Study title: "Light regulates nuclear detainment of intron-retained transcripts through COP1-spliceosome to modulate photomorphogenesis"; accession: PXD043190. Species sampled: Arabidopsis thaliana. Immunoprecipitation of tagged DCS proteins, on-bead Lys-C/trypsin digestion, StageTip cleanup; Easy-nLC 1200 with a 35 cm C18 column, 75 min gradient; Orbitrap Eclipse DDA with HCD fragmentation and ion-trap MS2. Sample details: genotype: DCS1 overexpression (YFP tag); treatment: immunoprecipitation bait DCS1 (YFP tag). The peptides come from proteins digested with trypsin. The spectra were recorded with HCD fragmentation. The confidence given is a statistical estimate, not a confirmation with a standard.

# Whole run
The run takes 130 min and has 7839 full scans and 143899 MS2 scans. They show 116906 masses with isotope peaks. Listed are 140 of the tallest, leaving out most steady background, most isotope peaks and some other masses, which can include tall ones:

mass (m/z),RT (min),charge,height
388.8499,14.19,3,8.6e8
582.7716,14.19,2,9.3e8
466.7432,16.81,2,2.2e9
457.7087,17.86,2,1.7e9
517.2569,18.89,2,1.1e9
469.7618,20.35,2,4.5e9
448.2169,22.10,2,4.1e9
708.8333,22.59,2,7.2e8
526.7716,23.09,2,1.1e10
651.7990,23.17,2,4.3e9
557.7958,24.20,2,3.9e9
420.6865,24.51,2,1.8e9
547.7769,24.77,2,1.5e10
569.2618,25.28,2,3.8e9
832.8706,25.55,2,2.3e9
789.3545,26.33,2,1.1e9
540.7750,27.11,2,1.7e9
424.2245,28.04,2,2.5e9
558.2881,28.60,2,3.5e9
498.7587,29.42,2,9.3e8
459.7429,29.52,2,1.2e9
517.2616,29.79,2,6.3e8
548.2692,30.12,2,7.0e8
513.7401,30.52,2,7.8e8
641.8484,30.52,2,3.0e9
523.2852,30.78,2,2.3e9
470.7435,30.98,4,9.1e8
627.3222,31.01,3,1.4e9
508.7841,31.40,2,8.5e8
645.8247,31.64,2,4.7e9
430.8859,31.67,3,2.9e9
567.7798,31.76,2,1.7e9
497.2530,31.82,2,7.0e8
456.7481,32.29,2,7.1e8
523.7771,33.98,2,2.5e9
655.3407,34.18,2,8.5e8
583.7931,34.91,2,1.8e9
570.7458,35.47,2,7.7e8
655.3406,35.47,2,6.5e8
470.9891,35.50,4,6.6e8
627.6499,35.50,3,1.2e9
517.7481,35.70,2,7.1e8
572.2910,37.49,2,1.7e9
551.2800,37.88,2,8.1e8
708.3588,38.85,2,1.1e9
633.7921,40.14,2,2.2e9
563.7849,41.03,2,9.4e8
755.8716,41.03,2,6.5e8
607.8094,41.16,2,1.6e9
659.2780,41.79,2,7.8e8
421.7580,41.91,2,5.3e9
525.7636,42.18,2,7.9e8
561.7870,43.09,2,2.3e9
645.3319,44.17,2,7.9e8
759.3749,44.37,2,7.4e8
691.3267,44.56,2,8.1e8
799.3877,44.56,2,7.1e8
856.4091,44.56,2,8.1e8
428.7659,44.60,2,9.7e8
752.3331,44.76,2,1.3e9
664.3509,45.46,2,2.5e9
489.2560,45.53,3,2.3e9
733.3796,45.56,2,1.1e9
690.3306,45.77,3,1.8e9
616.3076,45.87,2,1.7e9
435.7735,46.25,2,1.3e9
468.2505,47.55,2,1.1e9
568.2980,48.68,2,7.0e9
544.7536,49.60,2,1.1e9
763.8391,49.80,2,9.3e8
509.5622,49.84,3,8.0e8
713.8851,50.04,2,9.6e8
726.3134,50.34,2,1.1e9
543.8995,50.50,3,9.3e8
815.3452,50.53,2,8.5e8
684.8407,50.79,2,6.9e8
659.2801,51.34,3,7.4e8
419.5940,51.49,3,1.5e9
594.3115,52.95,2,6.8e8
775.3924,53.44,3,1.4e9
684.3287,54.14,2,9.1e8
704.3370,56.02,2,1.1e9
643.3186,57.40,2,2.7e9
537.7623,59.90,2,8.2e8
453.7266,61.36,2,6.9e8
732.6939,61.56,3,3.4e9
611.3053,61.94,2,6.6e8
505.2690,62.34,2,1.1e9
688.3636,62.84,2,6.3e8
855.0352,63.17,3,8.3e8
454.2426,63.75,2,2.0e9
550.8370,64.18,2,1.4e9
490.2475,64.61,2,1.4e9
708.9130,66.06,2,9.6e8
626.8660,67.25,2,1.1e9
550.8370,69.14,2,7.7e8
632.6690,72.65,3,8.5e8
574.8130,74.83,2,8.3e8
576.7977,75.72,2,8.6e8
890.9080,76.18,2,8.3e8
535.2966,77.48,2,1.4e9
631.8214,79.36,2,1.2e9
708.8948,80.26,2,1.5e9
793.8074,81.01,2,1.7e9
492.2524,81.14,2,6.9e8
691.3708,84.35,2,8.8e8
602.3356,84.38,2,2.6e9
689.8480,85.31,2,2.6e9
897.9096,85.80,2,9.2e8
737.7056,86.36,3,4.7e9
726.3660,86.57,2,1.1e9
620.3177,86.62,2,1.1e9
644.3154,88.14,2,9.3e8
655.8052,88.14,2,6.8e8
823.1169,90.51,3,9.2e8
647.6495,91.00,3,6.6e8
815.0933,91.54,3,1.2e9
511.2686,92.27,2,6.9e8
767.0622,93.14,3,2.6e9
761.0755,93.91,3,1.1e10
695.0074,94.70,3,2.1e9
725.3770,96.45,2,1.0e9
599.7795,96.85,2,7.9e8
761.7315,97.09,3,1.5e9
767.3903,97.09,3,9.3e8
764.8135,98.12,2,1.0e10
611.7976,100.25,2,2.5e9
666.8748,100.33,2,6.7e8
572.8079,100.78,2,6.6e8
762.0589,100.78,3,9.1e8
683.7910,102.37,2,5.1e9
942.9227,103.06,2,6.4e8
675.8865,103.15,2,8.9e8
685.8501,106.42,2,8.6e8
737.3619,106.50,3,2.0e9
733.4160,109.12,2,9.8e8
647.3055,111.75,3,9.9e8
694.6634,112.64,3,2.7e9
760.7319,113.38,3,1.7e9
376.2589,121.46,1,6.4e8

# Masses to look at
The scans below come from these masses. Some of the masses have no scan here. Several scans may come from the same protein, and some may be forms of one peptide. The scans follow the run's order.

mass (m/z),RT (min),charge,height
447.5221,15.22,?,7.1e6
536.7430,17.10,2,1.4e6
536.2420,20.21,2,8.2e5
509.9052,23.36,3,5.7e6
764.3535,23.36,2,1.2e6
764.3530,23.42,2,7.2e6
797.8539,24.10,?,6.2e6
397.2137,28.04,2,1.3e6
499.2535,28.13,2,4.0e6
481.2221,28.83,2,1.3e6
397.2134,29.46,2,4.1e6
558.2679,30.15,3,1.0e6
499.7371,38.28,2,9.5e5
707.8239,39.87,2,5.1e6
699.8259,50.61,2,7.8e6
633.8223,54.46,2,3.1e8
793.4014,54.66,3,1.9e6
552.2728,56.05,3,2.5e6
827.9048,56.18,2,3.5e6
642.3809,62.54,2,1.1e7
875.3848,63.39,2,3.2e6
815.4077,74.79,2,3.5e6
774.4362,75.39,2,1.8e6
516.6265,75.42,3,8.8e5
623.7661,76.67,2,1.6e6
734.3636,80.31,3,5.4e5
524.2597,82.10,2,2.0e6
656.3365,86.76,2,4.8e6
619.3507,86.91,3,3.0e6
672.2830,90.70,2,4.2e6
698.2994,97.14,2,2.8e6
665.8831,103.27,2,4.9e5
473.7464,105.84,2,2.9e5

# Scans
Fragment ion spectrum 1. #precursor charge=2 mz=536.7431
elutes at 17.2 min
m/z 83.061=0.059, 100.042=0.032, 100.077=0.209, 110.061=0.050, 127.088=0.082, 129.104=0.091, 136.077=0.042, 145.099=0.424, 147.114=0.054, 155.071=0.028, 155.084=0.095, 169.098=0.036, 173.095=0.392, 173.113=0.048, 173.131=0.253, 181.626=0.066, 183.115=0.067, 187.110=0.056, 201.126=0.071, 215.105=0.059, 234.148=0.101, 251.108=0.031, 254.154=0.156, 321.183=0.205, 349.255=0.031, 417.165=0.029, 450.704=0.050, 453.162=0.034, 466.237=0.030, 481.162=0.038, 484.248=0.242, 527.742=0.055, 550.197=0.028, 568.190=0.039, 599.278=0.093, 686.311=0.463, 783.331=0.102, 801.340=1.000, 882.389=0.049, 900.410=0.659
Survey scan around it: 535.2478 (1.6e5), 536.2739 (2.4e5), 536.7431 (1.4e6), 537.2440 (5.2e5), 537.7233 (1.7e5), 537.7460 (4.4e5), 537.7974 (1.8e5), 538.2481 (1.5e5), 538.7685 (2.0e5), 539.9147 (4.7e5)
Proposed peptides:
* ATVDSDYSSK [very high, 99%]
From: Multiple organellar RNA editing factor 9, chloroplastic (MORF9, Q9LPZ1)
Peak labels: [(129.104, "y1-H2O"), (136.077, "immonium Y"), (145.099, "a2"), (147.114, "y1"), (155.084, "b2-H2O"), (173.095, "b2"), (173.131, "TV-CO internal"), (183.115, "TV-H2O internal"), (187.110, "VD-CO internal"), (201.126, "TV internal"), (215.105, "VD internal"), (234.148, "y2"), (251.108, "YS internal"), (254.154, "b3-H2O"), (321.183, "y3"), (417.165, "VDSD internal"), (450.704, "y8++"), (466.237, "y4-H2O"), (481.162, "DSDY internal"), (484.248, "y4"), (527.742, "prec-H2O++"), (599.278, "y5"), (686.311, "y6"), (783.331, "y7-H2O"), (801.340, "y7"), (900.410, "y8")]

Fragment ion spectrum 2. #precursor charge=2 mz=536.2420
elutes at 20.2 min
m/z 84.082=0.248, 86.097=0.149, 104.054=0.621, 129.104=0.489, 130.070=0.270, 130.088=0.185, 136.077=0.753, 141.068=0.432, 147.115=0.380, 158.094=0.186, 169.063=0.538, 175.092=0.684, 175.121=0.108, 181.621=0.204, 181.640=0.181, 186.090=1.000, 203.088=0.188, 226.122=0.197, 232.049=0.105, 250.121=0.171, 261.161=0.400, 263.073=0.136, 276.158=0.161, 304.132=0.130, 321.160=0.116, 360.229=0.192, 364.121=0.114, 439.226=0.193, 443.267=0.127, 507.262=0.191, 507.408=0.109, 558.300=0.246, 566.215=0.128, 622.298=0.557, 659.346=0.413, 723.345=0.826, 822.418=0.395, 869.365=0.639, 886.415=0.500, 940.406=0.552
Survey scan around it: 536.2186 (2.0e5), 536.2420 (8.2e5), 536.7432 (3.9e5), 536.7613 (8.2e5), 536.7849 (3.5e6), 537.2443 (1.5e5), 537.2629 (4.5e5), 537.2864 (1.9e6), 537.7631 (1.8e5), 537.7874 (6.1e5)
Proposed peptides:
* ANYTDM[Oxidation]VNK [very high, 99%]
From: Cycloartenol-C-24-methyltransferase (SMT1, Q9LM02)
Peak labels: [(84.082, "immonium K-NH3"), (104.054, "immonium M"), (129.104, "y1-H2O"), (130.088, "y1-NH3"), (136.077, "immonium Y"), (147.115, "y1"), (158.094, "a2"), (169.063, "b2-NH3"), (186.090, "b2"), (261.161, "y2"), (263.073, "DM[Oxidation] internal"), (321.160, "a3"), (360.229, "y3"), (364.121, "TDM[Oxidation] internal"), (443.267, "y4-CH4SO"), (507.262, "y4"), (558.300, "y5-CH4SO"), (622.298, "y5"), (659.346, "y6-CH4SO"), (723.345, "y6"), (886.415, "y7")]

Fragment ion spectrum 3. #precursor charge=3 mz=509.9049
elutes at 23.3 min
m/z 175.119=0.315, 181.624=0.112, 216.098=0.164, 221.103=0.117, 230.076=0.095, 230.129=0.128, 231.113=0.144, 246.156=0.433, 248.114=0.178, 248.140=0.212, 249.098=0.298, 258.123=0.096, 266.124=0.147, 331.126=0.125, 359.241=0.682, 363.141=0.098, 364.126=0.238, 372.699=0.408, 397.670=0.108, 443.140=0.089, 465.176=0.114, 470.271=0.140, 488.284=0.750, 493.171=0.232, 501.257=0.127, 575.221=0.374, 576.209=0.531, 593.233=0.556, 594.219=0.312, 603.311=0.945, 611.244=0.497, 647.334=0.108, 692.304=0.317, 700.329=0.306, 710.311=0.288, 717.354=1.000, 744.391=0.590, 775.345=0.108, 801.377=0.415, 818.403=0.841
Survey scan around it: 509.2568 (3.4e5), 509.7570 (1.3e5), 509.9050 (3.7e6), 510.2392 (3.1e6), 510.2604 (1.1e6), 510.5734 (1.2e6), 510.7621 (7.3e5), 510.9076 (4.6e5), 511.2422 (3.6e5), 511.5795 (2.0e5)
Proposed peptides:
* QHDETVTNDEIAR [very high, 99%]
From: S-adenosylmethionine synthase 2 (SAM2, P17562) (or a close relative)
Peak labels: [(175.119, "y1"), (216.098, "TN internal"), (230.076, "ND internal"), (246.156, "y2"), (248.114, "b2-H2O"), (249.098, "b2-NH3"), (266.124, "b2"), (331.126, "TND internal"), (359.241, "y3"), (363.141, "b3-H2O"), (364.126, "b3-NH3"), (397.670, "b7-NH3++"), (470.271, "y4-H2O"), (488.284, "y4"), (493.171, "b4-NH3"), (593.233, "b5-H2O"), (594.219, "b5-NH3"), (603.311, "y5"), (611.244, "b5"), (692.304, "b6-H2O"), (700.329, "y12++"), (710.311, "b6"), (717.354, "y6"), (801.377, "y7-NH3"), (818.403, "y7")]

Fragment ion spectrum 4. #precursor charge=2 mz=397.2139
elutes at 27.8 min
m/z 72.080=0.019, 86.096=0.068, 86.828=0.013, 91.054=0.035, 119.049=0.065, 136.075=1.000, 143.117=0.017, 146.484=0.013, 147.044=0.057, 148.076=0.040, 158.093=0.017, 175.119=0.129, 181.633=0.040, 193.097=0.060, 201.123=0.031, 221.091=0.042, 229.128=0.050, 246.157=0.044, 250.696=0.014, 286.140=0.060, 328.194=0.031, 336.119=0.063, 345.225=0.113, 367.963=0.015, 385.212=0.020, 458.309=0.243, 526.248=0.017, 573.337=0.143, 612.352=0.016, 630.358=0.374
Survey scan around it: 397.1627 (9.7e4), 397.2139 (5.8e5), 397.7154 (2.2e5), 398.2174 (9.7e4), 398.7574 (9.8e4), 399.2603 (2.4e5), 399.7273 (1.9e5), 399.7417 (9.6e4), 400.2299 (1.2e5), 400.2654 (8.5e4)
Proposed peptides:
* YGDIVAR [very high, 99%]
From: T1B9.16 protein (T1B9.16, Q9SFU8)
Peak labels: [(72.080, "immonium V"), (86.096, "immonium L/I"), (136.075, "immonium Y"), (158.093, "y1-NH3"), (175.119, "y1"), (193.097, "a2"), (221.091, "b2"), (229.128, "y2-NH3"), (246.157, "y2"), (286.140, "GDI internal"), (336.119, "b3"), (345.225, "y3"), (458.309, "y4"), (573.337, "y5"), (612.352, "y6-H2O"), (630.358, "y6")]

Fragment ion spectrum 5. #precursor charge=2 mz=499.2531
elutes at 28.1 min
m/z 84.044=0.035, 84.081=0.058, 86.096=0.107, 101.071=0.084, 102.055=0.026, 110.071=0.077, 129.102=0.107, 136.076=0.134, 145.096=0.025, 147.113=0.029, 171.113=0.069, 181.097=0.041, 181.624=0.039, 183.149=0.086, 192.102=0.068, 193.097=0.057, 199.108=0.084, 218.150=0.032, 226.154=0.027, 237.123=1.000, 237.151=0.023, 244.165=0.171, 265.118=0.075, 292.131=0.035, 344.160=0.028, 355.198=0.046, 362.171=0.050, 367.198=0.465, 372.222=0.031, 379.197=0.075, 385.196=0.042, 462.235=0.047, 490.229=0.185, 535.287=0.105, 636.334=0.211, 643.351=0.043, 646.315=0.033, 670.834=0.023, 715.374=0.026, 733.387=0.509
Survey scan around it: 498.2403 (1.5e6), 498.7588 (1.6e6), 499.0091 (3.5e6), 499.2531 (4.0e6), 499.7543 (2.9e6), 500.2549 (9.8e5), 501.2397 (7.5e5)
Proposed peptides:
* TYPTYQPK [very high, 99%]
From: Multiple organellar RNA editing factor 9, chloroplastic (MORF9, Q9LPZ1)
Peak labels: [(84.044, "immonium Q-NH3"), (84.081, "immonium K-NH3"), (101.071, "immonium Q"), (129.102, "y1-H2O"), (136.076, "immonium Y"), (147.113, "y1"), (171.113, "PT-CO internal"), (181.097, "PT-H2O internal"), (199.108, "PT internal"), (226.154, "y2-H2O"), (237.123, "a2"), (244.165, "y2"), (265.118, "b2"), (292.131, "YQ internal"), (344.160, "b3-H2O"), (355.198, "y3-NH3"), (362.171, "b3"), (367.198, "y6++"), (372.222, "y3"), (490.229, "PTYQ internal"), (535.287, "y4"), (636.334, "y5"), (715.374, "y6-H2O"), (733.387, "y6")]

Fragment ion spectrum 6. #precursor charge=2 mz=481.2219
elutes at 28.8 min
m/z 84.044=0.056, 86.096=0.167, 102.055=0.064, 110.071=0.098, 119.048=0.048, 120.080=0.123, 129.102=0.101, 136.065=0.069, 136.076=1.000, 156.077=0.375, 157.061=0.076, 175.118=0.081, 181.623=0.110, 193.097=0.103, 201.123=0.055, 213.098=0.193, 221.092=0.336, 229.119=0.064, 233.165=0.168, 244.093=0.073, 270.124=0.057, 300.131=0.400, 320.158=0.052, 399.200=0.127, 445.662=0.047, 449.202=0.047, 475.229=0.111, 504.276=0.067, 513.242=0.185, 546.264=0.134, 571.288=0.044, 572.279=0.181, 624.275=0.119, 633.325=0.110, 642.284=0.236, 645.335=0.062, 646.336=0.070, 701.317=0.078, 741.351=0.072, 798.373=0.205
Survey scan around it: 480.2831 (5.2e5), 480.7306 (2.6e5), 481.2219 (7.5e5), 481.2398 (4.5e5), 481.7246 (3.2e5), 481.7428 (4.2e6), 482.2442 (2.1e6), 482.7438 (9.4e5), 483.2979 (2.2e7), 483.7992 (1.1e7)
Proposed peptides:
* YGVENVSGH [very high, 99%]
From: 4-hydroxy-3-methylbut-2-enyl diphosphate reductase, chloroplastic (ISPH, Q94B35)
Peak labels: [(84.044, "immonium E-H2O"), (102.055, "immonium E"), (110.071, "immonium H"), (136.076, "immonium Y"), (156.077, "y1"), (193.097, "a2"), (201.123, "VE-CO internal"), (213.098, "y2"), (221.092, "b2"), (229.119, "VE internal"), (244.093, "EN internal"), (300.131, "y3"), (320.158, "b3"), (399.200, "y4"), (449.202, "b4"), (513.242, "y5"), (624.275, "y6-H2O"), (642.284, "y6"), (741.351, "y7"), (798.373, "y8")]

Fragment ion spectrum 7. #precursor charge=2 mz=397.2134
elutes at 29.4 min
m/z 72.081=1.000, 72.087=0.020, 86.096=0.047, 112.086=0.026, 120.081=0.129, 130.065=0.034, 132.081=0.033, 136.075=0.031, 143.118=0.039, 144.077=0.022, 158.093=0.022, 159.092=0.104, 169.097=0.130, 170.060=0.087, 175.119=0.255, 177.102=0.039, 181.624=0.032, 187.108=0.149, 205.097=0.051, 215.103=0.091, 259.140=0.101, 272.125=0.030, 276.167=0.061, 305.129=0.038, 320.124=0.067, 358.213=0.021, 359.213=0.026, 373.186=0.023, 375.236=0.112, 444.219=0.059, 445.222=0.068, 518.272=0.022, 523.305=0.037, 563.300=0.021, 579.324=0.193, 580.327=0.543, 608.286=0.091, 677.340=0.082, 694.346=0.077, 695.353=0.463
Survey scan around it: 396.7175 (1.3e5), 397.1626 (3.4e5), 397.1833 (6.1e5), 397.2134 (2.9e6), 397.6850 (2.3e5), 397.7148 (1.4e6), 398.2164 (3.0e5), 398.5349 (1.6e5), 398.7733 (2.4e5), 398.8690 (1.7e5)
Proposed peptides:
* VDGFVTR [very high, 99%]
From: UTP--glucose-1-phosphate uridylyltransferase 2 (UGP2, Q9M9P3) (or a close relative)
Peak labels: [(72.081, "immonium V"), (112.086, "immonium R-NH3"), (120.081, "immonium F"), (158.093, "y1-NH3"), (175.119, "y1"), (177.102, "GF-CO internal"), (187.108, "a2"), (205.097, "GF internal"), (215.103, "b2"), (259.140, "y2-NH3"), (272.125, "b3"), (276.167, "y2"), (320.124, "DGF internal"), (358.213, "y3-NH3"), (375.236, "y3"), (579.324, "y5"), (694.346, "y6")]

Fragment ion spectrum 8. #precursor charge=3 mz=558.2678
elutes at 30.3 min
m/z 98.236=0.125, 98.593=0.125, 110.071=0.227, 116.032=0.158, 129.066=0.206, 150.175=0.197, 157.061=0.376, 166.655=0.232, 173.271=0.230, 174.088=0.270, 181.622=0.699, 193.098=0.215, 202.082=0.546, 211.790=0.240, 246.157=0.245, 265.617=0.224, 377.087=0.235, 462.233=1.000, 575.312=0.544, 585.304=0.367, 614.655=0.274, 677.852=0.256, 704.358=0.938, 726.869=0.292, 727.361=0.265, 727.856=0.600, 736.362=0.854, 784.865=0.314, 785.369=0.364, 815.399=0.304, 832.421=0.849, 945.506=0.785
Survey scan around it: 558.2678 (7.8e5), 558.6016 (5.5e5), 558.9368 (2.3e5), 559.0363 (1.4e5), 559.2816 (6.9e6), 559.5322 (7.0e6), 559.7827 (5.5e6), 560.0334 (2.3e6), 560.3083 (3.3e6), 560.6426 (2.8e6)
Proposed peptides:
* NSSNTSHLQEISEAR [very high, 99%]
From: 4-hydroxy-3-methylbut-2-enyl diphosphate reductase, chloroplastic (ISPH, Q94B35)
Peak labels: [(110.071, "immonium H"), (174.088, "a2"), (202.082, "b2"), (246.157, "y2"), (462.233, "y4"), (575.312, "y5"), (585.304, "y10++"), (704.358, "y6"), (727.361, "y13-H2O++"), (727.856, "y13-NH3++"), (736.362, "y13++"), (815.399, "y7-NH3"), (832.421, "y7"), (945.506, "y8")]

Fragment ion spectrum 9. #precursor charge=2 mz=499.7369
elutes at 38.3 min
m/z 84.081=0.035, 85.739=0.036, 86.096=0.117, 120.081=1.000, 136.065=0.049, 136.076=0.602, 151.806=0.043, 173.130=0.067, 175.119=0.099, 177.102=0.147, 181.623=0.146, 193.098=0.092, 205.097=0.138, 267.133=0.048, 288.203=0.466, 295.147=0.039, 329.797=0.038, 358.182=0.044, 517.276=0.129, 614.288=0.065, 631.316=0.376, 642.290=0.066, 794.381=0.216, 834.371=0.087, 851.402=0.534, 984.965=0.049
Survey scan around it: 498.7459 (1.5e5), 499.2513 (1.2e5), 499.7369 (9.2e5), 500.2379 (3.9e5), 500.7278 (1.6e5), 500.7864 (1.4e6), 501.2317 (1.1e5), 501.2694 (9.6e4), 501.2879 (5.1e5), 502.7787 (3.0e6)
Proposed peptides:
* FGYNNDIR [very high, 98%]
From: Mitochondrial Rho GTPase 1 (MIRO1, Q8RXF8)
Peak labels: [(86.096, "immonium L/I"), (120.081, "immonium F"), (136.076, "immonium Y"), (175.119, "y1"), (177.102, "a2"), (205.097, "b2"), (288.203, "y2"), (517.276, "y4"), (614.288, "y5-NH3"), (631.316, "y5"), (794.381, "y6"), (834.371, "y7-NH3"), (851.402, "y7")]

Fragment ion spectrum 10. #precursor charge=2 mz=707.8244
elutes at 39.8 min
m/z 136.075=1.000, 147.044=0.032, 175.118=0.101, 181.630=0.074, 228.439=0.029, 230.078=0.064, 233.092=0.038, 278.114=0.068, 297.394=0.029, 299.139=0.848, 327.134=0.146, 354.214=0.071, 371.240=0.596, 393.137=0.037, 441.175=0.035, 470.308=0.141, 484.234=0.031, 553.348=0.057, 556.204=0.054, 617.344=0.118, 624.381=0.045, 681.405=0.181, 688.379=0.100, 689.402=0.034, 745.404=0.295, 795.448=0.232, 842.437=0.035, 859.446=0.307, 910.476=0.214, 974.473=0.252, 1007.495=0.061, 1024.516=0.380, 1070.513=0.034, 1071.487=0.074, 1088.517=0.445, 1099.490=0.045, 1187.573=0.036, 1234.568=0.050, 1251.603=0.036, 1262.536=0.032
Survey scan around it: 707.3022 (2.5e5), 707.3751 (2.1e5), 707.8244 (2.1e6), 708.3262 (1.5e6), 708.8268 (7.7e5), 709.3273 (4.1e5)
Proposed peptides:
* YYNDNGAM[Oxidation]VPVR [very high, 99%]
From: S-adenosylmethionine synthase 2 (SAM2, P17562)
Peak labels: [(136.075, "immonium Y"), (175.118, "y1"), (230.078, "ND internal"), (278.114, "YN internal"), (299.139, "a2"), (327.134, "b2"), (354.214, "y3-NH3"), (371.240, "y3"), (441.175, "b3"), (470.308, "y4"), (553.348, "y5-CH4SO"), (556.204, "b4"), (617.344, "y5"), (624.381, "y6-CH4SO"), (681.405, "y7-CH4SO"), (688.379, "y6"), (745.404, "y7"), (795.448, "y8-CH4SO"), (859.446, "y8"), (910.476, "y9-CH4SO"), (974.473, "y9"), (1024.516, "y10-CH4SO"), (1070.513, "y10-H2O"), (1071.487, "y10-NH3"), (1088.517, "y10")]

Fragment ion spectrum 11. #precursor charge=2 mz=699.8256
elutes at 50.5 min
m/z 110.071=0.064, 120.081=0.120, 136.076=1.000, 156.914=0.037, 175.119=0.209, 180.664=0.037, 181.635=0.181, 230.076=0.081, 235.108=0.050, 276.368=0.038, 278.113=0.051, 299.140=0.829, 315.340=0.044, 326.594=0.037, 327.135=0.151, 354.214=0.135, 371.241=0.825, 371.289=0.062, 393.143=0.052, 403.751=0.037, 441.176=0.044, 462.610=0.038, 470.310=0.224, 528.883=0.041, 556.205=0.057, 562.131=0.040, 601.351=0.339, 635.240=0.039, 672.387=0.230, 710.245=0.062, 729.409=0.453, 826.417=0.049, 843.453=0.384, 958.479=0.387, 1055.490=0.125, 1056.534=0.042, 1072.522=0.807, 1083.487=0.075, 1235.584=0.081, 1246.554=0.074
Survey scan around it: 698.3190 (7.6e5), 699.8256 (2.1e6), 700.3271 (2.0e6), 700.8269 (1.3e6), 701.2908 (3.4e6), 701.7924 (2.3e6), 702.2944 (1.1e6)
Relative to scan 10, the neutral mass is about 16.00 Da lighter. The peaks in common include that scan's b2, b3, b4, y1, y3 and y4. Moved by the same mass: that scan's y5 to 601.351, y6 to 672.387, y7 to 729.409, y8 to 843.453, y9 to 958.479.
Proposed peptides:
* YYNDNGAMVPVR [very high, 99%]
From: S-adenosylmethionine synthase 2 (SAM2, P17562)
Peak labels: [(136.076, "immonium Y"), (175.119, "y1"), (230.076, "ND internal"), (278.113, "YN internal"), (299.140, "a2"), (327.135, "b2"), (354.214, "y3-NH3"), (371.241, "y3"), (393.143, "YND internal"), (441.176, "b3"), (470.310, "y4"), (556.205, "b4"), (601.351, "y5"), (672.387, "y6"), (710.245, "b6-NH3"), (729.409, "y7"), (843.453, "y8"), (958.479, "y9"), (1055.490, "y10-NH3"), (1072.522, "y10"), (1235.584, "y11")]

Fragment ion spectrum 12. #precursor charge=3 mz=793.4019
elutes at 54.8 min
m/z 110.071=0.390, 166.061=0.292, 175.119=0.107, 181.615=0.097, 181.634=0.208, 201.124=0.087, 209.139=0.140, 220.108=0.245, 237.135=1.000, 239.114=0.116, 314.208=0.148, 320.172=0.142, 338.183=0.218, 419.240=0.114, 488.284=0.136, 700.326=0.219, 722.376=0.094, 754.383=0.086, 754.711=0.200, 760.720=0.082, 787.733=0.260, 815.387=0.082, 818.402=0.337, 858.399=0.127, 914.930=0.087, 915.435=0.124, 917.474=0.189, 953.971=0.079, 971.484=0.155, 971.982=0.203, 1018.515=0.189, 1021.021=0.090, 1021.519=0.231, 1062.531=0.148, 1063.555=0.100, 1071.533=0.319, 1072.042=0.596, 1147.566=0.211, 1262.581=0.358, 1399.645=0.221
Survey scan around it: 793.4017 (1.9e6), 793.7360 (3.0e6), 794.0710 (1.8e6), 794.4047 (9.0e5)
Against scan 3, this peptide measures about 850.49 Da heavier. The peaks in common include that scan's y1, y4, y7 and y12++.
Proposed peptides:
* VHTVLISTQHDETVTNDEIAR [very high, 99%]
From: S-adenosylmethionine synthase 2 (SAM2, P17562) (or a close relative)
Peak labels: [(110.071, "immonium H"), (175.119, "y1"), (201.124, "TV internal"), (209.139, "a2"), (237.135, "b2"), (239.114, "HT internal"), (314.208, "TVL internal"), (320.172, "b3-H2O"), (338.183, "b3"), (419.240, "b4-H2O"), (488.284, "y4"), (700.326, "y12++"), (722.376, "b13-H2O++"), (787.733, "prec-NH3+++"), (818.402, "y7"), (858.399, "y15++"), (914.930, "y16++"), (915.435, "y16++ isotope"), (917.474, "y8"), (971.484, "y17++"), (971.982, "y17++ isotope"), (1018.515, "y9"), (1021.021, "y18++"), (1062.531, "y19-H2O++"), (1071.533, "y19++"), (1072.042, "y19++ isotope"), (1147.566, "y10"), (1262.581, "y11"), (1399.645, "y12")]

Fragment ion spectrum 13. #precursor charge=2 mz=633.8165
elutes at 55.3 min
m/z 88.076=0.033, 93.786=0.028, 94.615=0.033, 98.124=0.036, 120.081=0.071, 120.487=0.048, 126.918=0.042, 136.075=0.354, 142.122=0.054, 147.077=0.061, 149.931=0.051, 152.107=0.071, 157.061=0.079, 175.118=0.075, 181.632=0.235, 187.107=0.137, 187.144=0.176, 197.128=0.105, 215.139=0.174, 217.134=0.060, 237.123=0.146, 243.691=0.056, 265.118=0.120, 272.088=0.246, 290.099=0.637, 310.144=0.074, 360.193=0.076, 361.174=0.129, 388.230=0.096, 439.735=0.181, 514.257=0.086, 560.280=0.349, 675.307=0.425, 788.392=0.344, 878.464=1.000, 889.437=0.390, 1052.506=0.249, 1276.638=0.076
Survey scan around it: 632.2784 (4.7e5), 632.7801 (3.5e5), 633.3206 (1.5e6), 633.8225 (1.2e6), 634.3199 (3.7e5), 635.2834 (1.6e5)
Proposed peptides:
* LTYTLDGDNVR [very high, 99%]
From: Adenylyl-sulfate kinase 2, chloroplastic (APK2, O49196)
Peak labels: [(136.075, "immonium Y"), (175.118, "y1"), (187.144, "a2"), (197.128, "b2-H2O"), (215.139, "b2"), (237.123, "TY-CO internal"), (265.118, "TY internal"), (360.193, "b3-H2O"), (388.230, "y3"), (560.280, "y5"), (675.307, "y6"), (788.392, "y7"), (889.437, "y8"), (1052.506, "y9")]

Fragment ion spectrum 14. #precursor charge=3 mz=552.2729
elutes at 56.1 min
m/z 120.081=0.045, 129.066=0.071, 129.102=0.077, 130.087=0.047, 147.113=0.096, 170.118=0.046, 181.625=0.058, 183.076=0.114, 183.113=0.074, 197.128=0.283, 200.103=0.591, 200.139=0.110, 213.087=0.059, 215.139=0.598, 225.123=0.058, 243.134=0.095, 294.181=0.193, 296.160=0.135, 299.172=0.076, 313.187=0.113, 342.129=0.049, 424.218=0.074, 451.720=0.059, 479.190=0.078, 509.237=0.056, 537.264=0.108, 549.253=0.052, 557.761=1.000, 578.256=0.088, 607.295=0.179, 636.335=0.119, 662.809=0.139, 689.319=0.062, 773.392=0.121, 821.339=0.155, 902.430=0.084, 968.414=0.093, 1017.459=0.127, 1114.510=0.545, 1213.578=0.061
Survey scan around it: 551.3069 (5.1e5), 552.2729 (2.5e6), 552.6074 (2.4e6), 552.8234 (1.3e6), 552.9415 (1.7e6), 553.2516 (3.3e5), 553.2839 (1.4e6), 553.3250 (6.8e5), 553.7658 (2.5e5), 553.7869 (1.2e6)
Proposed peptides:
* EIAQVPDEHVNEFK [very high, 99%]
From: UTP--glucose-1-phosphate uridylyltransferase 2 (UGP2, Q9M9P3) (or a close relative)
Peak labels: [(120.081, "immonium F"), (129.102, "y1-H2O"), (130.087, "y1-NH3"), (147.113, "y1"), (197.128, "VP internal"), (200.103, "AQ internal"), (213.087, "PD internal"), (215.139, "a2"), (225.123, "b2-H2O"), (243.134, "b2"), (294.181, "y2"), (296.160, "b3-H2O"), (299.172, "AQV internal"), (313.187, "IAQ internal"), (342.129, "PDE internal"), (424.218, "b4-H2O"), (451.720, "y7++"), (479.190, "PDEH internal"), (509.237, "y8++"), (537.264, "y4"), (549.253, "y9-NH3++"), (557.761, "y9++"), (578.256, "PDEHV internal"), (607.295, "y10++"), (636.335, "y5"), (662.809, "y11-NH3++"), (773.392, "y6"), (902.430, "y7"), (1017.459, "y8"), (1114.510, "y9"), (1213.578, "y10")]

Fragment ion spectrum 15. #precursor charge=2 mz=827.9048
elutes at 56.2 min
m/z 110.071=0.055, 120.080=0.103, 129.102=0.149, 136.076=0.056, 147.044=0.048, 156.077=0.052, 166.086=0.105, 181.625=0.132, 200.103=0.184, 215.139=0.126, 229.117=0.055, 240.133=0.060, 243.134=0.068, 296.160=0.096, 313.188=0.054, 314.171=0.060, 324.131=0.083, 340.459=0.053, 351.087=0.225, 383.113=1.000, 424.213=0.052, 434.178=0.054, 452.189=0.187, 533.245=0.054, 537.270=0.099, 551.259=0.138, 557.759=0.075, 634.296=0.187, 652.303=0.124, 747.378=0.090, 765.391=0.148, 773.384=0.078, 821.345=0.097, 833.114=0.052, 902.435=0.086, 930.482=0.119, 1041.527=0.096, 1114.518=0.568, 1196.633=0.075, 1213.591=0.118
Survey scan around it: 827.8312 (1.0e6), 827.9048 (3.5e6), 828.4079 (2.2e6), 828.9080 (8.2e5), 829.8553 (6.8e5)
The same neutral mass as scan 14, at another charge and at about the same time. The peaks in common include scan 14's b2, y4, y6, y7, y9, y9++ and y10.
Proposed peptides:
* EIAQVPDEHVNEFK [very high, 99%]
From: UTP--glucose-1-phosphate uridylyltransferase 2 (UGP2, Q9M9P3) (or a close relative)
Peak labels: [(110.071, "immonium H"), (120.080, "immonium F"), (129.102, "y1-H2O"), (215.139, "a2"), (243.134, "b2"), (296.160, "b3-H2O"), (313.188, "IAQ internal"), (314.171, "b3"), (424.213, "b4-H2O"), (537.270, "y4"), (551.259, "b10-NH3++"), (557.759, "y9++"), (773.384, "y6"), (902.435, "y7"), (1114.518, "y9"), (1213.591, "y10")]

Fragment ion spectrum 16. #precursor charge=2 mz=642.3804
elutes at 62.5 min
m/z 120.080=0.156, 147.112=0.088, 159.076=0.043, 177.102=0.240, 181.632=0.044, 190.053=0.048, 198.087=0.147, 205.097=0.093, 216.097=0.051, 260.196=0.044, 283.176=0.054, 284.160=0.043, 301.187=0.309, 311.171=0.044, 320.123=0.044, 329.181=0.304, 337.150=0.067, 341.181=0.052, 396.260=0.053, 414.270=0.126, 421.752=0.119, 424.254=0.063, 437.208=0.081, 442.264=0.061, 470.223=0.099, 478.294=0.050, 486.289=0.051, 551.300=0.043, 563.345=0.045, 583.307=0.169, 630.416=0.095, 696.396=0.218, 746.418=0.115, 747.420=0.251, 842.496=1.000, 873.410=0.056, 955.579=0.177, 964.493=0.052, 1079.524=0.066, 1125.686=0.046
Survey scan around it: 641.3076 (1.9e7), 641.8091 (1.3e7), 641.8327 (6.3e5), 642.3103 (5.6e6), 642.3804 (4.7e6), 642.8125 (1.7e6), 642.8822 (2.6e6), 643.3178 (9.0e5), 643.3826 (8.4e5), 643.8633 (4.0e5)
Proposed peptides:
* GTGLIPDKEILK [very high, 99%]
From: S-adenosylmethionine synthase 2 (SAM2, P17562)
Peak labels: [(147.112, "y1"), (159.076, "b2"), (198.087, "b3-H2O"), (216.097, "b3"), (260.196, "y2"), (301.187, "a4"), (311.171, "b4-H2O"), (329.181, "b4"), (341.181, "PDK internal"), (414.270, "a5"), (421.752, "y7++"), (424.254, "b5-H2O"), (442.264, "b5"), (470.223, "PDKE internal"), (478.294, "y8++"), (563.345, "y10++"), (583.307, "PDKEI internal"), (630.416, "y5"), (842.496, "y7"), (955.579, "y8"), (1125.686, "y10")]

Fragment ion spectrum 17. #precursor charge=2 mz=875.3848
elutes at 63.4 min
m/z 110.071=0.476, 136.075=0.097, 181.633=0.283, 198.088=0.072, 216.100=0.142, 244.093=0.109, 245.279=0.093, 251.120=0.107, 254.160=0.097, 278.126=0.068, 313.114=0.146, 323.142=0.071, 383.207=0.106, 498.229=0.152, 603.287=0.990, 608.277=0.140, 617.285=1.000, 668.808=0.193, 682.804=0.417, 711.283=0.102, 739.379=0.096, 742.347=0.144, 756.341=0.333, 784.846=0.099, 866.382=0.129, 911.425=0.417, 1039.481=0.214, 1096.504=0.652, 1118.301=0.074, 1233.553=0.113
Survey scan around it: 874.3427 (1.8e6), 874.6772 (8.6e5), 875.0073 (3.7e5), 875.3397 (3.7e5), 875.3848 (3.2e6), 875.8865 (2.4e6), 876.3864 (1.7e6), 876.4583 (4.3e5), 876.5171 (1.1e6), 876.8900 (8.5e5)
Proposed peptides:
* RPEDIGAGDQGHMFGY [very high, 99%]
From: S-adenosylmethionine synthase 2 (SAM2, P17562)
Peak labels: [(110.071, "immonium H"), (136.075, "immonium Y"), (216.100, "DQ-CO internal"), (244.093, "DQ internal"), (254.160, "b2"), (383.207, "b3"), (498.229, "b4"), (608.277, "b12-H2O++"), (617.285, "b12++"), (682.804, "b13++"), (711.283, "y6"), (739.379, "b7"), (756.341, "b14++"), (784.846, "b15++"), (866.382, "prec-H2O++"), (911.425, "b9"), (1039.481, "b10"), (1096.504, "b11"), (1233.553, "b12")]

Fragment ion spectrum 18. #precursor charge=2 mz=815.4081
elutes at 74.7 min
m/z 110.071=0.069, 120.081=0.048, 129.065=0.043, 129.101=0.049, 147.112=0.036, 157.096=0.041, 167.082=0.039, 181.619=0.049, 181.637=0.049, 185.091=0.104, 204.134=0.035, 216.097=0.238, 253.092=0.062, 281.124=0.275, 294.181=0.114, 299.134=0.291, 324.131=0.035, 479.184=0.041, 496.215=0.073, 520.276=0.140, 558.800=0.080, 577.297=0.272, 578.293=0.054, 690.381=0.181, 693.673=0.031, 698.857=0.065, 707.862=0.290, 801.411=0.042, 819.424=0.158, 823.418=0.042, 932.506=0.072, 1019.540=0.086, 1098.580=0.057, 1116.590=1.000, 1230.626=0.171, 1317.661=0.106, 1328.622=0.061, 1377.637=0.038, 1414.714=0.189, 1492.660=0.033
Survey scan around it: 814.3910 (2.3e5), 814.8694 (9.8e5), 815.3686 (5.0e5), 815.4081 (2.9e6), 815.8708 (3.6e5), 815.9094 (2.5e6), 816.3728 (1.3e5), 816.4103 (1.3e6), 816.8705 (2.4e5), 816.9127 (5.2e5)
Proposed peptides:
* TNPSNPSIELGPEFK [very high, 99%]
From: UTP--glucose-1-phosphate uridylyltransferase 2 (UGP2, Q9M9P3)
Peak labels: [(120.081, "immonium F"), (129.101, "y1-H2O"), (147.112, "y1"), (157.096, "PS-CO internal"), (167.082, "PS-H2O internal"), (185.091, "PS internal"), (216.097, "b2"), (281.124, "NPS-H2O internal"), (294.181, "y2"), (299.134, "NPS internal"), (496.215, "b5-H2O"), (520.276, "y4"), (558.800, "y10++"), (577.297, "y5"), (690.381, "y6"), (698.857, "y13-H2O++"), (707.862, "y13++"), (801.411, "y7-H2O"), (819.424, "y7"), (932.506, "y8"), (1019.540, "y9"), (1098.580, "y10-H2O"), (1116.590, "y10"), (1230.626, "y11"), (1317.661, "y12"), (1414.714, "y13")]

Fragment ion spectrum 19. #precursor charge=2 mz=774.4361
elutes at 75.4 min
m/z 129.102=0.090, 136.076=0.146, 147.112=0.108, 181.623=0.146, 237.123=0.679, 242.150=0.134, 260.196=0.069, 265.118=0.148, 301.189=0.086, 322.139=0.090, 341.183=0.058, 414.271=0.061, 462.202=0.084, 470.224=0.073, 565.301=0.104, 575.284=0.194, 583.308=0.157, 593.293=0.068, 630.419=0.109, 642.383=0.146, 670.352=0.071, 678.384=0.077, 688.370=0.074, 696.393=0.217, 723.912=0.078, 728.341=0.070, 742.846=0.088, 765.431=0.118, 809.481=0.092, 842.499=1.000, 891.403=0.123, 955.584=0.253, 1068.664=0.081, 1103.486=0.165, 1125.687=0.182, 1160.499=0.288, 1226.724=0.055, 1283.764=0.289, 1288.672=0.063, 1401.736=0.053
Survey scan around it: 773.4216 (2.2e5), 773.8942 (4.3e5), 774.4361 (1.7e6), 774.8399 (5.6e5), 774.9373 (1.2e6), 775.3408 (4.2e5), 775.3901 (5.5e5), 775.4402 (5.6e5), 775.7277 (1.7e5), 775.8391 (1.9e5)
Relative to scan 16, this peptide measures about 264.11 Da heavier. Shared peaks include that scan's y1, y2, y5, y7, y8 and y10. Shifted by that mass: that scan's b4 to 593.293 (b6 here).
Proposed peptides:
* TYGTGLIPDKEILK [very high, 99%]
From: S-adenosylmethionine synthase 2 (SAM2, P17562)
Peak labels: [(129.102, "y1-H2O"), (136.076, "immonium Y"), (147.112, "y1"), (237.123, "a2"), (260.196, "y2"), (265.118, "b2"), (322.139, "b3"), (341.183, "PDK internal"), (462.202, "b5-H2O"), (470.224, "PDKE internal"), (565.301, "a6"), (575.284, "b6-H2O"), (583.308, "PDKEI internal"), (593.293, "b6"), (630.419, "y5"), (642.383, "y12++"), (688.370, "b7-H2O"), (696.393, "PDKEIL internal"), (723.912, "y13++"), (765.431, "prec-H2O++"), (842.499, "y7"), (955.584, "y8"), (1068.664, "y9"), (1125.687, "y10"), (1226.724, "y11"), (1283.764, "y12"), (1288.672, "b12")]

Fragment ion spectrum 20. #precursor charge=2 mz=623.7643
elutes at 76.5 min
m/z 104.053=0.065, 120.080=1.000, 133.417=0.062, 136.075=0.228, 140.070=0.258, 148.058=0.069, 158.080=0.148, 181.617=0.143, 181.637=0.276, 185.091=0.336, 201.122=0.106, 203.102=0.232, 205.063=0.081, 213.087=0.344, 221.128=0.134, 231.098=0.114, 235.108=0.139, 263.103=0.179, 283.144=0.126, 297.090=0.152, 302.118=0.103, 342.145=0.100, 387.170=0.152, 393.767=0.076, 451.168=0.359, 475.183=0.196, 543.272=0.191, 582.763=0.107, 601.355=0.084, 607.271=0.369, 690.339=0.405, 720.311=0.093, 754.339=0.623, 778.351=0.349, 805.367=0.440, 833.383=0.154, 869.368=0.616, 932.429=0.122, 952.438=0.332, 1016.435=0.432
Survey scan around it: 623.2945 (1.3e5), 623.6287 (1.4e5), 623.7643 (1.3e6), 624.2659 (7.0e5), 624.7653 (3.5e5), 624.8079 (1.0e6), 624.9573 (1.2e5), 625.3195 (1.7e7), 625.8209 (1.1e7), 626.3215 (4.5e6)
Proposed peptides:
* ETFDFRPGM[Oxidation]M [moderate, 80%]
* ETFDFRPGMM[Oxidation] [very low, 20%]
Localization is not certain.
From: S-adenosylmethionine synthase 2 (SAM2, P17562)
Peak labels (first sequence): [(104.053, "immonium M"), (120.080, "immonium F"), (203.102, "a2"), (205.063, "GM[Oxidation] internal"), (213.087, "b2-H2O"), (231.098, "b2"), (235.108, "FD-CO internal"), (263.103, "FD internal"), (302.118, "PGM[Oxidation] internal"), (387.170, "y4-CH4SO"), (451.168, "y4"), (475.183, "b4-H2O"), (543.272, "y5-CH4SO"), (607.271, "y5"), (690.339, "y6-CH4SO"), (754.339, "y6"), (778.351, "b6-H2O"), (805.367, "y7-CH4SO"), (869.368, "y7"), (932.429, "b8-H2O"), (952.438, "y8-CH4SO"), (1016.435, "y8")]

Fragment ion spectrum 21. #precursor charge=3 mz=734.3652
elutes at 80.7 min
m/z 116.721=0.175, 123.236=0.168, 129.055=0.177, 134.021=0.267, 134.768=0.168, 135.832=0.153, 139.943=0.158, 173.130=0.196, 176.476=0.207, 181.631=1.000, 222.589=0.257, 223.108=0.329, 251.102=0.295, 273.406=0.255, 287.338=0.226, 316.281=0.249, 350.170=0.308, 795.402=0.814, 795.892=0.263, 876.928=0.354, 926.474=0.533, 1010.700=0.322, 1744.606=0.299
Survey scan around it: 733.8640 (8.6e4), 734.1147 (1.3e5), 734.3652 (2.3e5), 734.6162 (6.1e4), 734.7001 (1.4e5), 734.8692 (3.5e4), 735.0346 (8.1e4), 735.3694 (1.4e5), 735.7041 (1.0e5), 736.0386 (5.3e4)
Proposed peptides:
* SYVVYPEEAPRPPSPDELR [low, 60%]
* anything else [low, 40%]
From: hypothetical protein (AT9943_LOCUS15594, A0A7G2EXA5), if the peptide is right
Peak labels: [(223.108, "a2"), (251.102, "b2"), (350.170, "b3"), (795.402, "y14++"), (876.928, "y15++"), (926.474, "y16++")]

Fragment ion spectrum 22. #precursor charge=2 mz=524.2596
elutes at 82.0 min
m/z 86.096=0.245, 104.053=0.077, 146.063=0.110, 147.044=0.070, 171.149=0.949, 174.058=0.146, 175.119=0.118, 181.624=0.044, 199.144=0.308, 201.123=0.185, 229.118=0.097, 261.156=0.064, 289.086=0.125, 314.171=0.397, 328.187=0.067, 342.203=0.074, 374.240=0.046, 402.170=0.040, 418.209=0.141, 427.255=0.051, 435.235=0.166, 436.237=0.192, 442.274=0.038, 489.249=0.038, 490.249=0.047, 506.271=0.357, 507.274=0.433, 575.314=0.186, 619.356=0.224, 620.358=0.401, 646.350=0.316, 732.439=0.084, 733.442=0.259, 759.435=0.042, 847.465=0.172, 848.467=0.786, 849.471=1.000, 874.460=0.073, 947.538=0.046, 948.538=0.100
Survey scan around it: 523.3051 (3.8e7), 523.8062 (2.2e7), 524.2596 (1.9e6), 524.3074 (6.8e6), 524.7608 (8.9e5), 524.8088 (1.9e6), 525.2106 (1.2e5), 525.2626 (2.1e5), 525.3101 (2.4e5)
Proposed peptides:
* [Acetyl]-MDLASNLGGK [very high, 99%]
From: Cycloartenol-C-24-methyltransferase (SMT1, Q9LM02)
Peak labels: [(86.096, "immonium L/I"), (104.053, "immonium M"), (146.063, "a1"), (174.058, "b1"), (261.156, "y3"), (289.086, "b2"), (374.240, "y4"), (402.170, "b3"), (575.314, "y6"), (646.350, "y7"), (759.435, "y8"), (874.460, "y9")]
Apparently also in the isolation window: VVDLLAPYR (2+, m/z 523.30): y1 175.119, b2 199.144, b3 314.171, b4 427.255, y3 435.235, y4 506.271, y5 619.356, y6 732.439, y7 847.465

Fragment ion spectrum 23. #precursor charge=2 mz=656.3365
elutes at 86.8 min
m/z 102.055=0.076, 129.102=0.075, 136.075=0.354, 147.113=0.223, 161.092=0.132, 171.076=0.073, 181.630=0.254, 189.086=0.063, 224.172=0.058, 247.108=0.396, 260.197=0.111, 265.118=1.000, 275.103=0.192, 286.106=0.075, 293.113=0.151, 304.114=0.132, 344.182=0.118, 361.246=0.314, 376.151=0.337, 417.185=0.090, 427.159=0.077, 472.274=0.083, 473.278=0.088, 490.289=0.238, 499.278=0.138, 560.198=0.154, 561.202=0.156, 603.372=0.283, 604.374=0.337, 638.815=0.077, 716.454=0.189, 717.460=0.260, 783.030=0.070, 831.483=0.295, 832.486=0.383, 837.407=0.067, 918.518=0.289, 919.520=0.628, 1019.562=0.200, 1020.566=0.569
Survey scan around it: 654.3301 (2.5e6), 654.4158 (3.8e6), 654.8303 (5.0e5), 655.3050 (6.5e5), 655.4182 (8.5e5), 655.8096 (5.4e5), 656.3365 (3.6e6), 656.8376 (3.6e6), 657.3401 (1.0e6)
Proposed peptides:
* EYTSDILETLK [very high, 99%]
From: 4-hydroxy-3-methylbut-2-enyl diphosphate reductase, chloroplastic (ISPH, Q94B35)
Peak labels: [(102.055, "a1"), (129.102, "y1-H2O"), (136.075, "immonium Y"), (147.113, "y1"), (161.092, "TS-CO internal"), (171.076, "TS-H2O internal"), (189.086, "TS internal"), (260.197, "y2"), (265.118, "a2"), (275.103, "b2-H2O"), (286.106, "TSD-H2O internal"), (293.113, "b2"), (304.114, "TSD internal"), (344.182, "LET internal"), (361.246, "y3"), (376.151, "b3-H2O"), (472.274, "y4-H2O"), (490.289, "y4"), (603.372, "y5"), (716.454, "y6"), (831.483, "y7"), (918.518, "y8"), (1019.562, "y9")]

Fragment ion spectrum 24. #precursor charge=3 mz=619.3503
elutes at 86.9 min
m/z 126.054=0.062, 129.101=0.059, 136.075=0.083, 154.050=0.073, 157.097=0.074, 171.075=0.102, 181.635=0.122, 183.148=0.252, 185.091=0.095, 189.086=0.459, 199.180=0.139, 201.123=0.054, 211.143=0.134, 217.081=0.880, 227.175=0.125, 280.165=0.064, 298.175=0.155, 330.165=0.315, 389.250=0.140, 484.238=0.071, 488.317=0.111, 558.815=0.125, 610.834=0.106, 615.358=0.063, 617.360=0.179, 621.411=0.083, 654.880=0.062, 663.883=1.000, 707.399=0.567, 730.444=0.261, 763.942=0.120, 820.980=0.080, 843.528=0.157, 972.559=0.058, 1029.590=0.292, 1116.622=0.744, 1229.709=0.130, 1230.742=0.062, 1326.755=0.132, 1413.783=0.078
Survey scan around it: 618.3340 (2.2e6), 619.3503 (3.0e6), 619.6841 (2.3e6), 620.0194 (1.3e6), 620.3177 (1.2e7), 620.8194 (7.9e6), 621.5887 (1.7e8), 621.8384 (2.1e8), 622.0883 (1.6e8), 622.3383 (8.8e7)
Proposed peptides:
* SELLSPLIERVLEETK [moderate, 65%]
* SELLSLPIERVLEETK [very low, 5%]
* anything else [very low, 30%]
These differ by one swap of neighbours.
Peak labels (first sequence): [(129.101, "y1-H2O"), (157.097, "SP-CO internal"), (183.148, "PL-CO internal"), (185.091, "SP internal"), (189.086, "a2"), (199.180, "LL-CO internal"), (201.123, "LS internal"), (211.143, "PL internal"), (217.081, "b2"), (227.175, "LL internal"), (280.165, "LSP-H2O internal"), (298.175, "LSP internal"), (330.165, "b3"), (558.815, "y9++"), (615.358, "y10++"), (654.880, "y11-H2O++"), (663.883, "y11++"), (707.399, "y12++"), (763.942, "y13++"), (1116.622, "y9"), (1229.709, "y10"), (1326.755, "y11"), (1413.783, "y12")]

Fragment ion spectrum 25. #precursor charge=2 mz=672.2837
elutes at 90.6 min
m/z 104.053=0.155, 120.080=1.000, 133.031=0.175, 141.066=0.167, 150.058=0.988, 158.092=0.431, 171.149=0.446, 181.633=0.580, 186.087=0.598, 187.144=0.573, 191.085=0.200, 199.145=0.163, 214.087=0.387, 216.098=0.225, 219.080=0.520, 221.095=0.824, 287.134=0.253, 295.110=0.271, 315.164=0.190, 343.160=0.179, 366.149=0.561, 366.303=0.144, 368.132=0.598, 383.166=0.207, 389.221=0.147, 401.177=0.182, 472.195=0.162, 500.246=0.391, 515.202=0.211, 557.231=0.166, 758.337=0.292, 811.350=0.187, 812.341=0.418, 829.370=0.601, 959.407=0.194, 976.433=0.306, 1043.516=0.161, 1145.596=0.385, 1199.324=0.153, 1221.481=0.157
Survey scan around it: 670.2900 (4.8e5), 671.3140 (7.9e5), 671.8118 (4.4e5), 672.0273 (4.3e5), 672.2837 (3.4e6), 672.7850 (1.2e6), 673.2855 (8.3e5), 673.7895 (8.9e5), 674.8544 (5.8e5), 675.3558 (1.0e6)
Proposed peptides:
* NATNVEEAFM[Oxidation]AM [very high, 99%]
From: Ras-related protein RABD2b (RABD2B, Q9FPJ4) (or a close relative)
Peak labels: [(104.053, "immonium M"), (120.080, "immonium F"), (150.058, "y1"), (158.092, "a2"), (186.087, "b2"), (191.085, "M[Oxidation]A-CO internal"), (216.098, "TN internal"), (219.080, "M[Oxidation]A internal"), (221.095, "y2"), (287.134, "b3"), (295.110, "FM[Oxidation] internal"), (315.164, "TNV internal"), (343.160, "NVE internal"), (366.149, "AFM[Oxidation] internal"), (368.132, "y3"), (383.166, "b4-H2O"), (401.177, "b4"), (500.246, "b5"), (515.202, "y4"), (758.337, "b7"), (811.350, "b8-H2O"), (812.341, "b8-NH3"), (829.370, "b8"), (959.407, "b9-NH3"), (976.433, "b9")]

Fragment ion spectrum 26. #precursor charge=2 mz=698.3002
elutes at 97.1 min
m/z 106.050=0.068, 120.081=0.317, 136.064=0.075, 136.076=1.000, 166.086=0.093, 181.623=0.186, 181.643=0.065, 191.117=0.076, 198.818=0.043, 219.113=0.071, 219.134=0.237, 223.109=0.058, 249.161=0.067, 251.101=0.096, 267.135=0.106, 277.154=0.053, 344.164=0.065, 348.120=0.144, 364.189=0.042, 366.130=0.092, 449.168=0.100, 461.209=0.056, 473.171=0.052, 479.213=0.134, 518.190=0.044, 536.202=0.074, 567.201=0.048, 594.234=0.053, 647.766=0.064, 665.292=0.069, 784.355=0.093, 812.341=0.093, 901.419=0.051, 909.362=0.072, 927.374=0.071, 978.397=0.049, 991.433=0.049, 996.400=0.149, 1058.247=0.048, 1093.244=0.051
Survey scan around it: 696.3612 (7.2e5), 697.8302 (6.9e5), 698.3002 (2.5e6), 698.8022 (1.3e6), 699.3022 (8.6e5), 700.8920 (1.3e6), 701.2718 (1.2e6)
Proposed peptides:
* FADDSYLDSYIS [very high, 99%]
From: Ras-related protein RABD2b (RABD2B, Q9FPJ4) (or a close relative)
Peak labels: [(106.050, "y1"), (120.081, "immonium F"), (136.076, "immonium Y"), (191.117, "a2"), (219.113, "b2"), (219.134, "y2"), (223.109, "SY-CO internal"), (249.161, "YL-CO internal"), (251.101, "SY internal"), (277.154, "YL internal"), (348.120, "DSY-H2O internal"), (364.189, "y3-H2O"), (366.130, "DSY internal"), (449.168, "b4"), (479.213, "DSYL internal"), (518.190, "b5-H2O"), (536.202, "b5"), (784.355, "a7"), (812.341, "b7"), (909.362, "b8-H2O"), (927.374, "b8"), (996.400, "b9-H2O")]

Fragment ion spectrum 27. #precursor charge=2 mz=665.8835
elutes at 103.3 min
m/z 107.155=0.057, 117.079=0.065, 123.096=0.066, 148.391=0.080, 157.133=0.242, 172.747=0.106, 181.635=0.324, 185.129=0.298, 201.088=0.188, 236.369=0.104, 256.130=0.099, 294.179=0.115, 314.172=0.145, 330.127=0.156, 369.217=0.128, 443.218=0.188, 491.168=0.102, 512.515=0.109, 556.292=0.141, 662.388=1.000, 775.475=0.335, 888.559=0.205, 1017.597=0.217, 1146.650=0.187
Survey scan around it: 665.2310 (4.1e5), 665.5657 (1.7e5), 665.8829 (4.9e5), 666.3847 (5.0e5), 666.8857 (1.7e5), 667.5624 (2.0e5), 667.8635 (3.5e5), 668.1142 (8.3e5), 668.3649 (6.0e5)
Proposed peptides:
* LAEELLPSAIFK [very high, 99%]
From: Mitochondrial Rho GTPase 1 (MIRO1, Q8RXF8)
Peak labels: [(157.133, "a2"), (185.129, "b2"), (201.088, "AE internal"), (256.130, "PSA internal"), (294.179, "y2"), (314.172, "b3"), (369.217, "LPSA internal"), (443.218, "b4"), (556.292, "b5"), (662.388, "y6"), (775.475, "y7"), (888.559, "y8"), (1017.597, "y9"), (1146.650, "y10")]

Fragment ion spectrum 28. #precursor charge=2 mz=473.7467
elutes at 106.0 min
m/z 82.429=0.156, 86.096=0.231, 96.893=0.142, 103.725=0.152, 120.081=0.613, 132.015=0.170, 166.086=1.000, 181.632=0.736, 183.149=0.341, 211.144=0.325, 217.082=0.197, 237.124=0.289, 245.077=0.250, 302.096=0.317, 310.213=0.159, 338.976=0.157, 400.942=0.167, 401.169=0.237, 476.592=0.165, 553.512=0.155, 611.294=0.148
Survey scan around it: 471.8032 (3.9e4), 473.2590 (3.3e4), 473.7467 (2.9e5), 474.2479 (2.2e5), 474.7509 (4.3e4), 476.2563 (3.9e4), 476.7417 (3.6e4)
Proposed peptides:
* DEGVPLVAF [very high, 99%]
From: Glutamate decarboxylase 1 (GAD1, Q42521)
Peak labels: [(86.096, "immonium L/I"), (120.081, "immonium F"), (166.086, "y1"), (183.149, "PL-CO internal"), (211.144, "PL internal"), (217.082, "a2"), (237.124, "y2"), (245.077, "b2"), (302.096, "b3"), (310.213, "VPL internal"), (401.169, "b4"), (611.294, "b6")]

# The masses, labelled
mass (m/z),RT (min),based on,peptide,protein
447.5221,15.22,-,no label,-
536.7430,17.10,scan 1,ATVDSDYSSK,MORF9
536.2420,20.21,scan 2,ANYTDM[Oxidation]VNK,SMT1
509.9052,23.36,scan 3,QHDETVTNDEIAR,SAM2 (or a close relative)
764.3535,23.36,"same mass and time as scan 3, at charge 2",QHDETVTNDEIAR,SAM2 (or a close relative)
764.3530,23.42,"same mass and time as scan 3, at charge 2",QHDETVTNDEIAR,SAM2 (or a close relative)
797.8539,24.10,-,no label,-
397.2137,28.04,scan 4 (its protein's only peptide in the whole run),YGDIVAR,T1B9.16 (rests on one peptide)
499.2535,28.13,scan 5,TYPTYQPK,MORF9
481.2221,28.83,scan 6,YGVENVSGH,ISPH
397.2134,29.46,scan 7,VDGFVTR,UGP2 (or a close relative)
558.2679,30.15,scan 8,NSSNTSHLQEISEAR,ISPH
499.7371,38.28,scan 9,FGYNNDIR,MIRO1
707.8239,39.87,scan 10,YYNDNGAM[Oxidation]VPVR,SAM2
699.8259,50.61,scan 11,YYNDNGAMVPVR,SAM2
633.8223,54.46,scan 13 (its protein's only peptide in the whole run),LTYTLDGDNVR,APK2 (rests on one peptide)
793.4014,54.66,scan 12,VHTVLISTQHDETVTNDEIAR,SAM2 (or a close relative)
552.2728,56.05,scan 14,EIAQVPDEHVNEFK,UGP2 (or a close relative)
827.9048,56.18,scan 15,EIAQVPDEHVNEFK,UGP2 (or a close relative)
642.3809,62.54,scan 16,GTGLIPDKEILK,SAM2
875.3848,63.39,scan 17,RPEDIGAGDQGHMFGY,SAM2
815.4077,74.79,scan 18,TNPSNPSIELGPEFK,UGP2
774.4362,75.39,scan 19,TYGTGLIPDKEILK,SAM2
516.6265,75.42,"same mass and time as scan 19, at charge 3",TYGTGLIPDKEILK,SAM2
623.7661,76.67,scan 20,ETFDFRPGM[Oxidation]M (site uncertain),SAM2
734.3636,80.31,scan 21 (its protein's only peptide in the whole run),SYVVYPEEAPRPPSPDELR (uncertain),"hypothetical protein (A0A7G2EXA5), if the peptide is right (rests on one peptide)"
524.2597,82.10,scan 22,[Acetyl]-MDLASNLGGK,SMT1
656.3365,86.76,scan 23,EYTSDILETLK,ISPH
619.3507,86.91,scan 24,SELLSPLIERVLEETK (uncertain),-
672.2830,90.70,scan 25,NATNVEEAFM[Oxidation]AM,RABD2B (or a close relative)
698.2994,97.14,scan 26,FADDSYLDSYIS,RABD2B (or a close relative)
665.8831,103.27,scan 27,LAEELLPSAIFK,MIRO1
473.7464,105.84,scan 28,DEGVPLVAF,GAD1

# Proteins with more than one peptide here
- Scans 1 and 5: 2 peptides of Multiple organellar RNA editing factor 9, chloroplastic (MORF9, Q9LPZ1). These scans cover residues 60-69 and 188-195 of its 232 residues.
- Scans 2 and 22: 2 peptides of Cycloartenol-C-24-methyltransferase (SMT1, Q9LM02). These scans cover residues 1-10 and 39-47 of its 336 residues.
- Scans 3, 10, 11, 12, 16, 17, 19 and 20: 7 peptides of S-adenosylmethionine synthase 2 (SAM2, P17562). These scans cover residues 114-129, 176-208, 322-335 and 339-348 of its 393 residues. 2 of the peptides could also come from a close relative.
- Scans 6, 8 and 23: 3 peptides of 4-hydroxy-3-methylbut-2-enyl diphosphate reductase, chloroplastic (ISPH, Q94B35). These scans cover residues 90-100, 334-342 and 378-392 of its 466 residues.
- Scans 7, 14, 15 and 18: 3 peptides of UTP--glucose-1-phosphate uridylyltransferase 2 (UGP2, Q9M9P3). These scans cover residues 271-284, 376-382 and 387-401 of its 469 residues. 2 of the peptides could also come from a close relative.
- Scans 9 and 27: 2 peptides of Mitochondrial Rho GTPase 1 (MIRO1, Q8RXF8). These scans cover residues 288-307 of its 648 residues.
- Scans 25 and 26: 2 peptides of Ras-related protein RABD2b (RABD2B, Q9FPJ4). These scans cover residues 28-39 and 154-165 of its 202 residues. Each could also come from a close relative.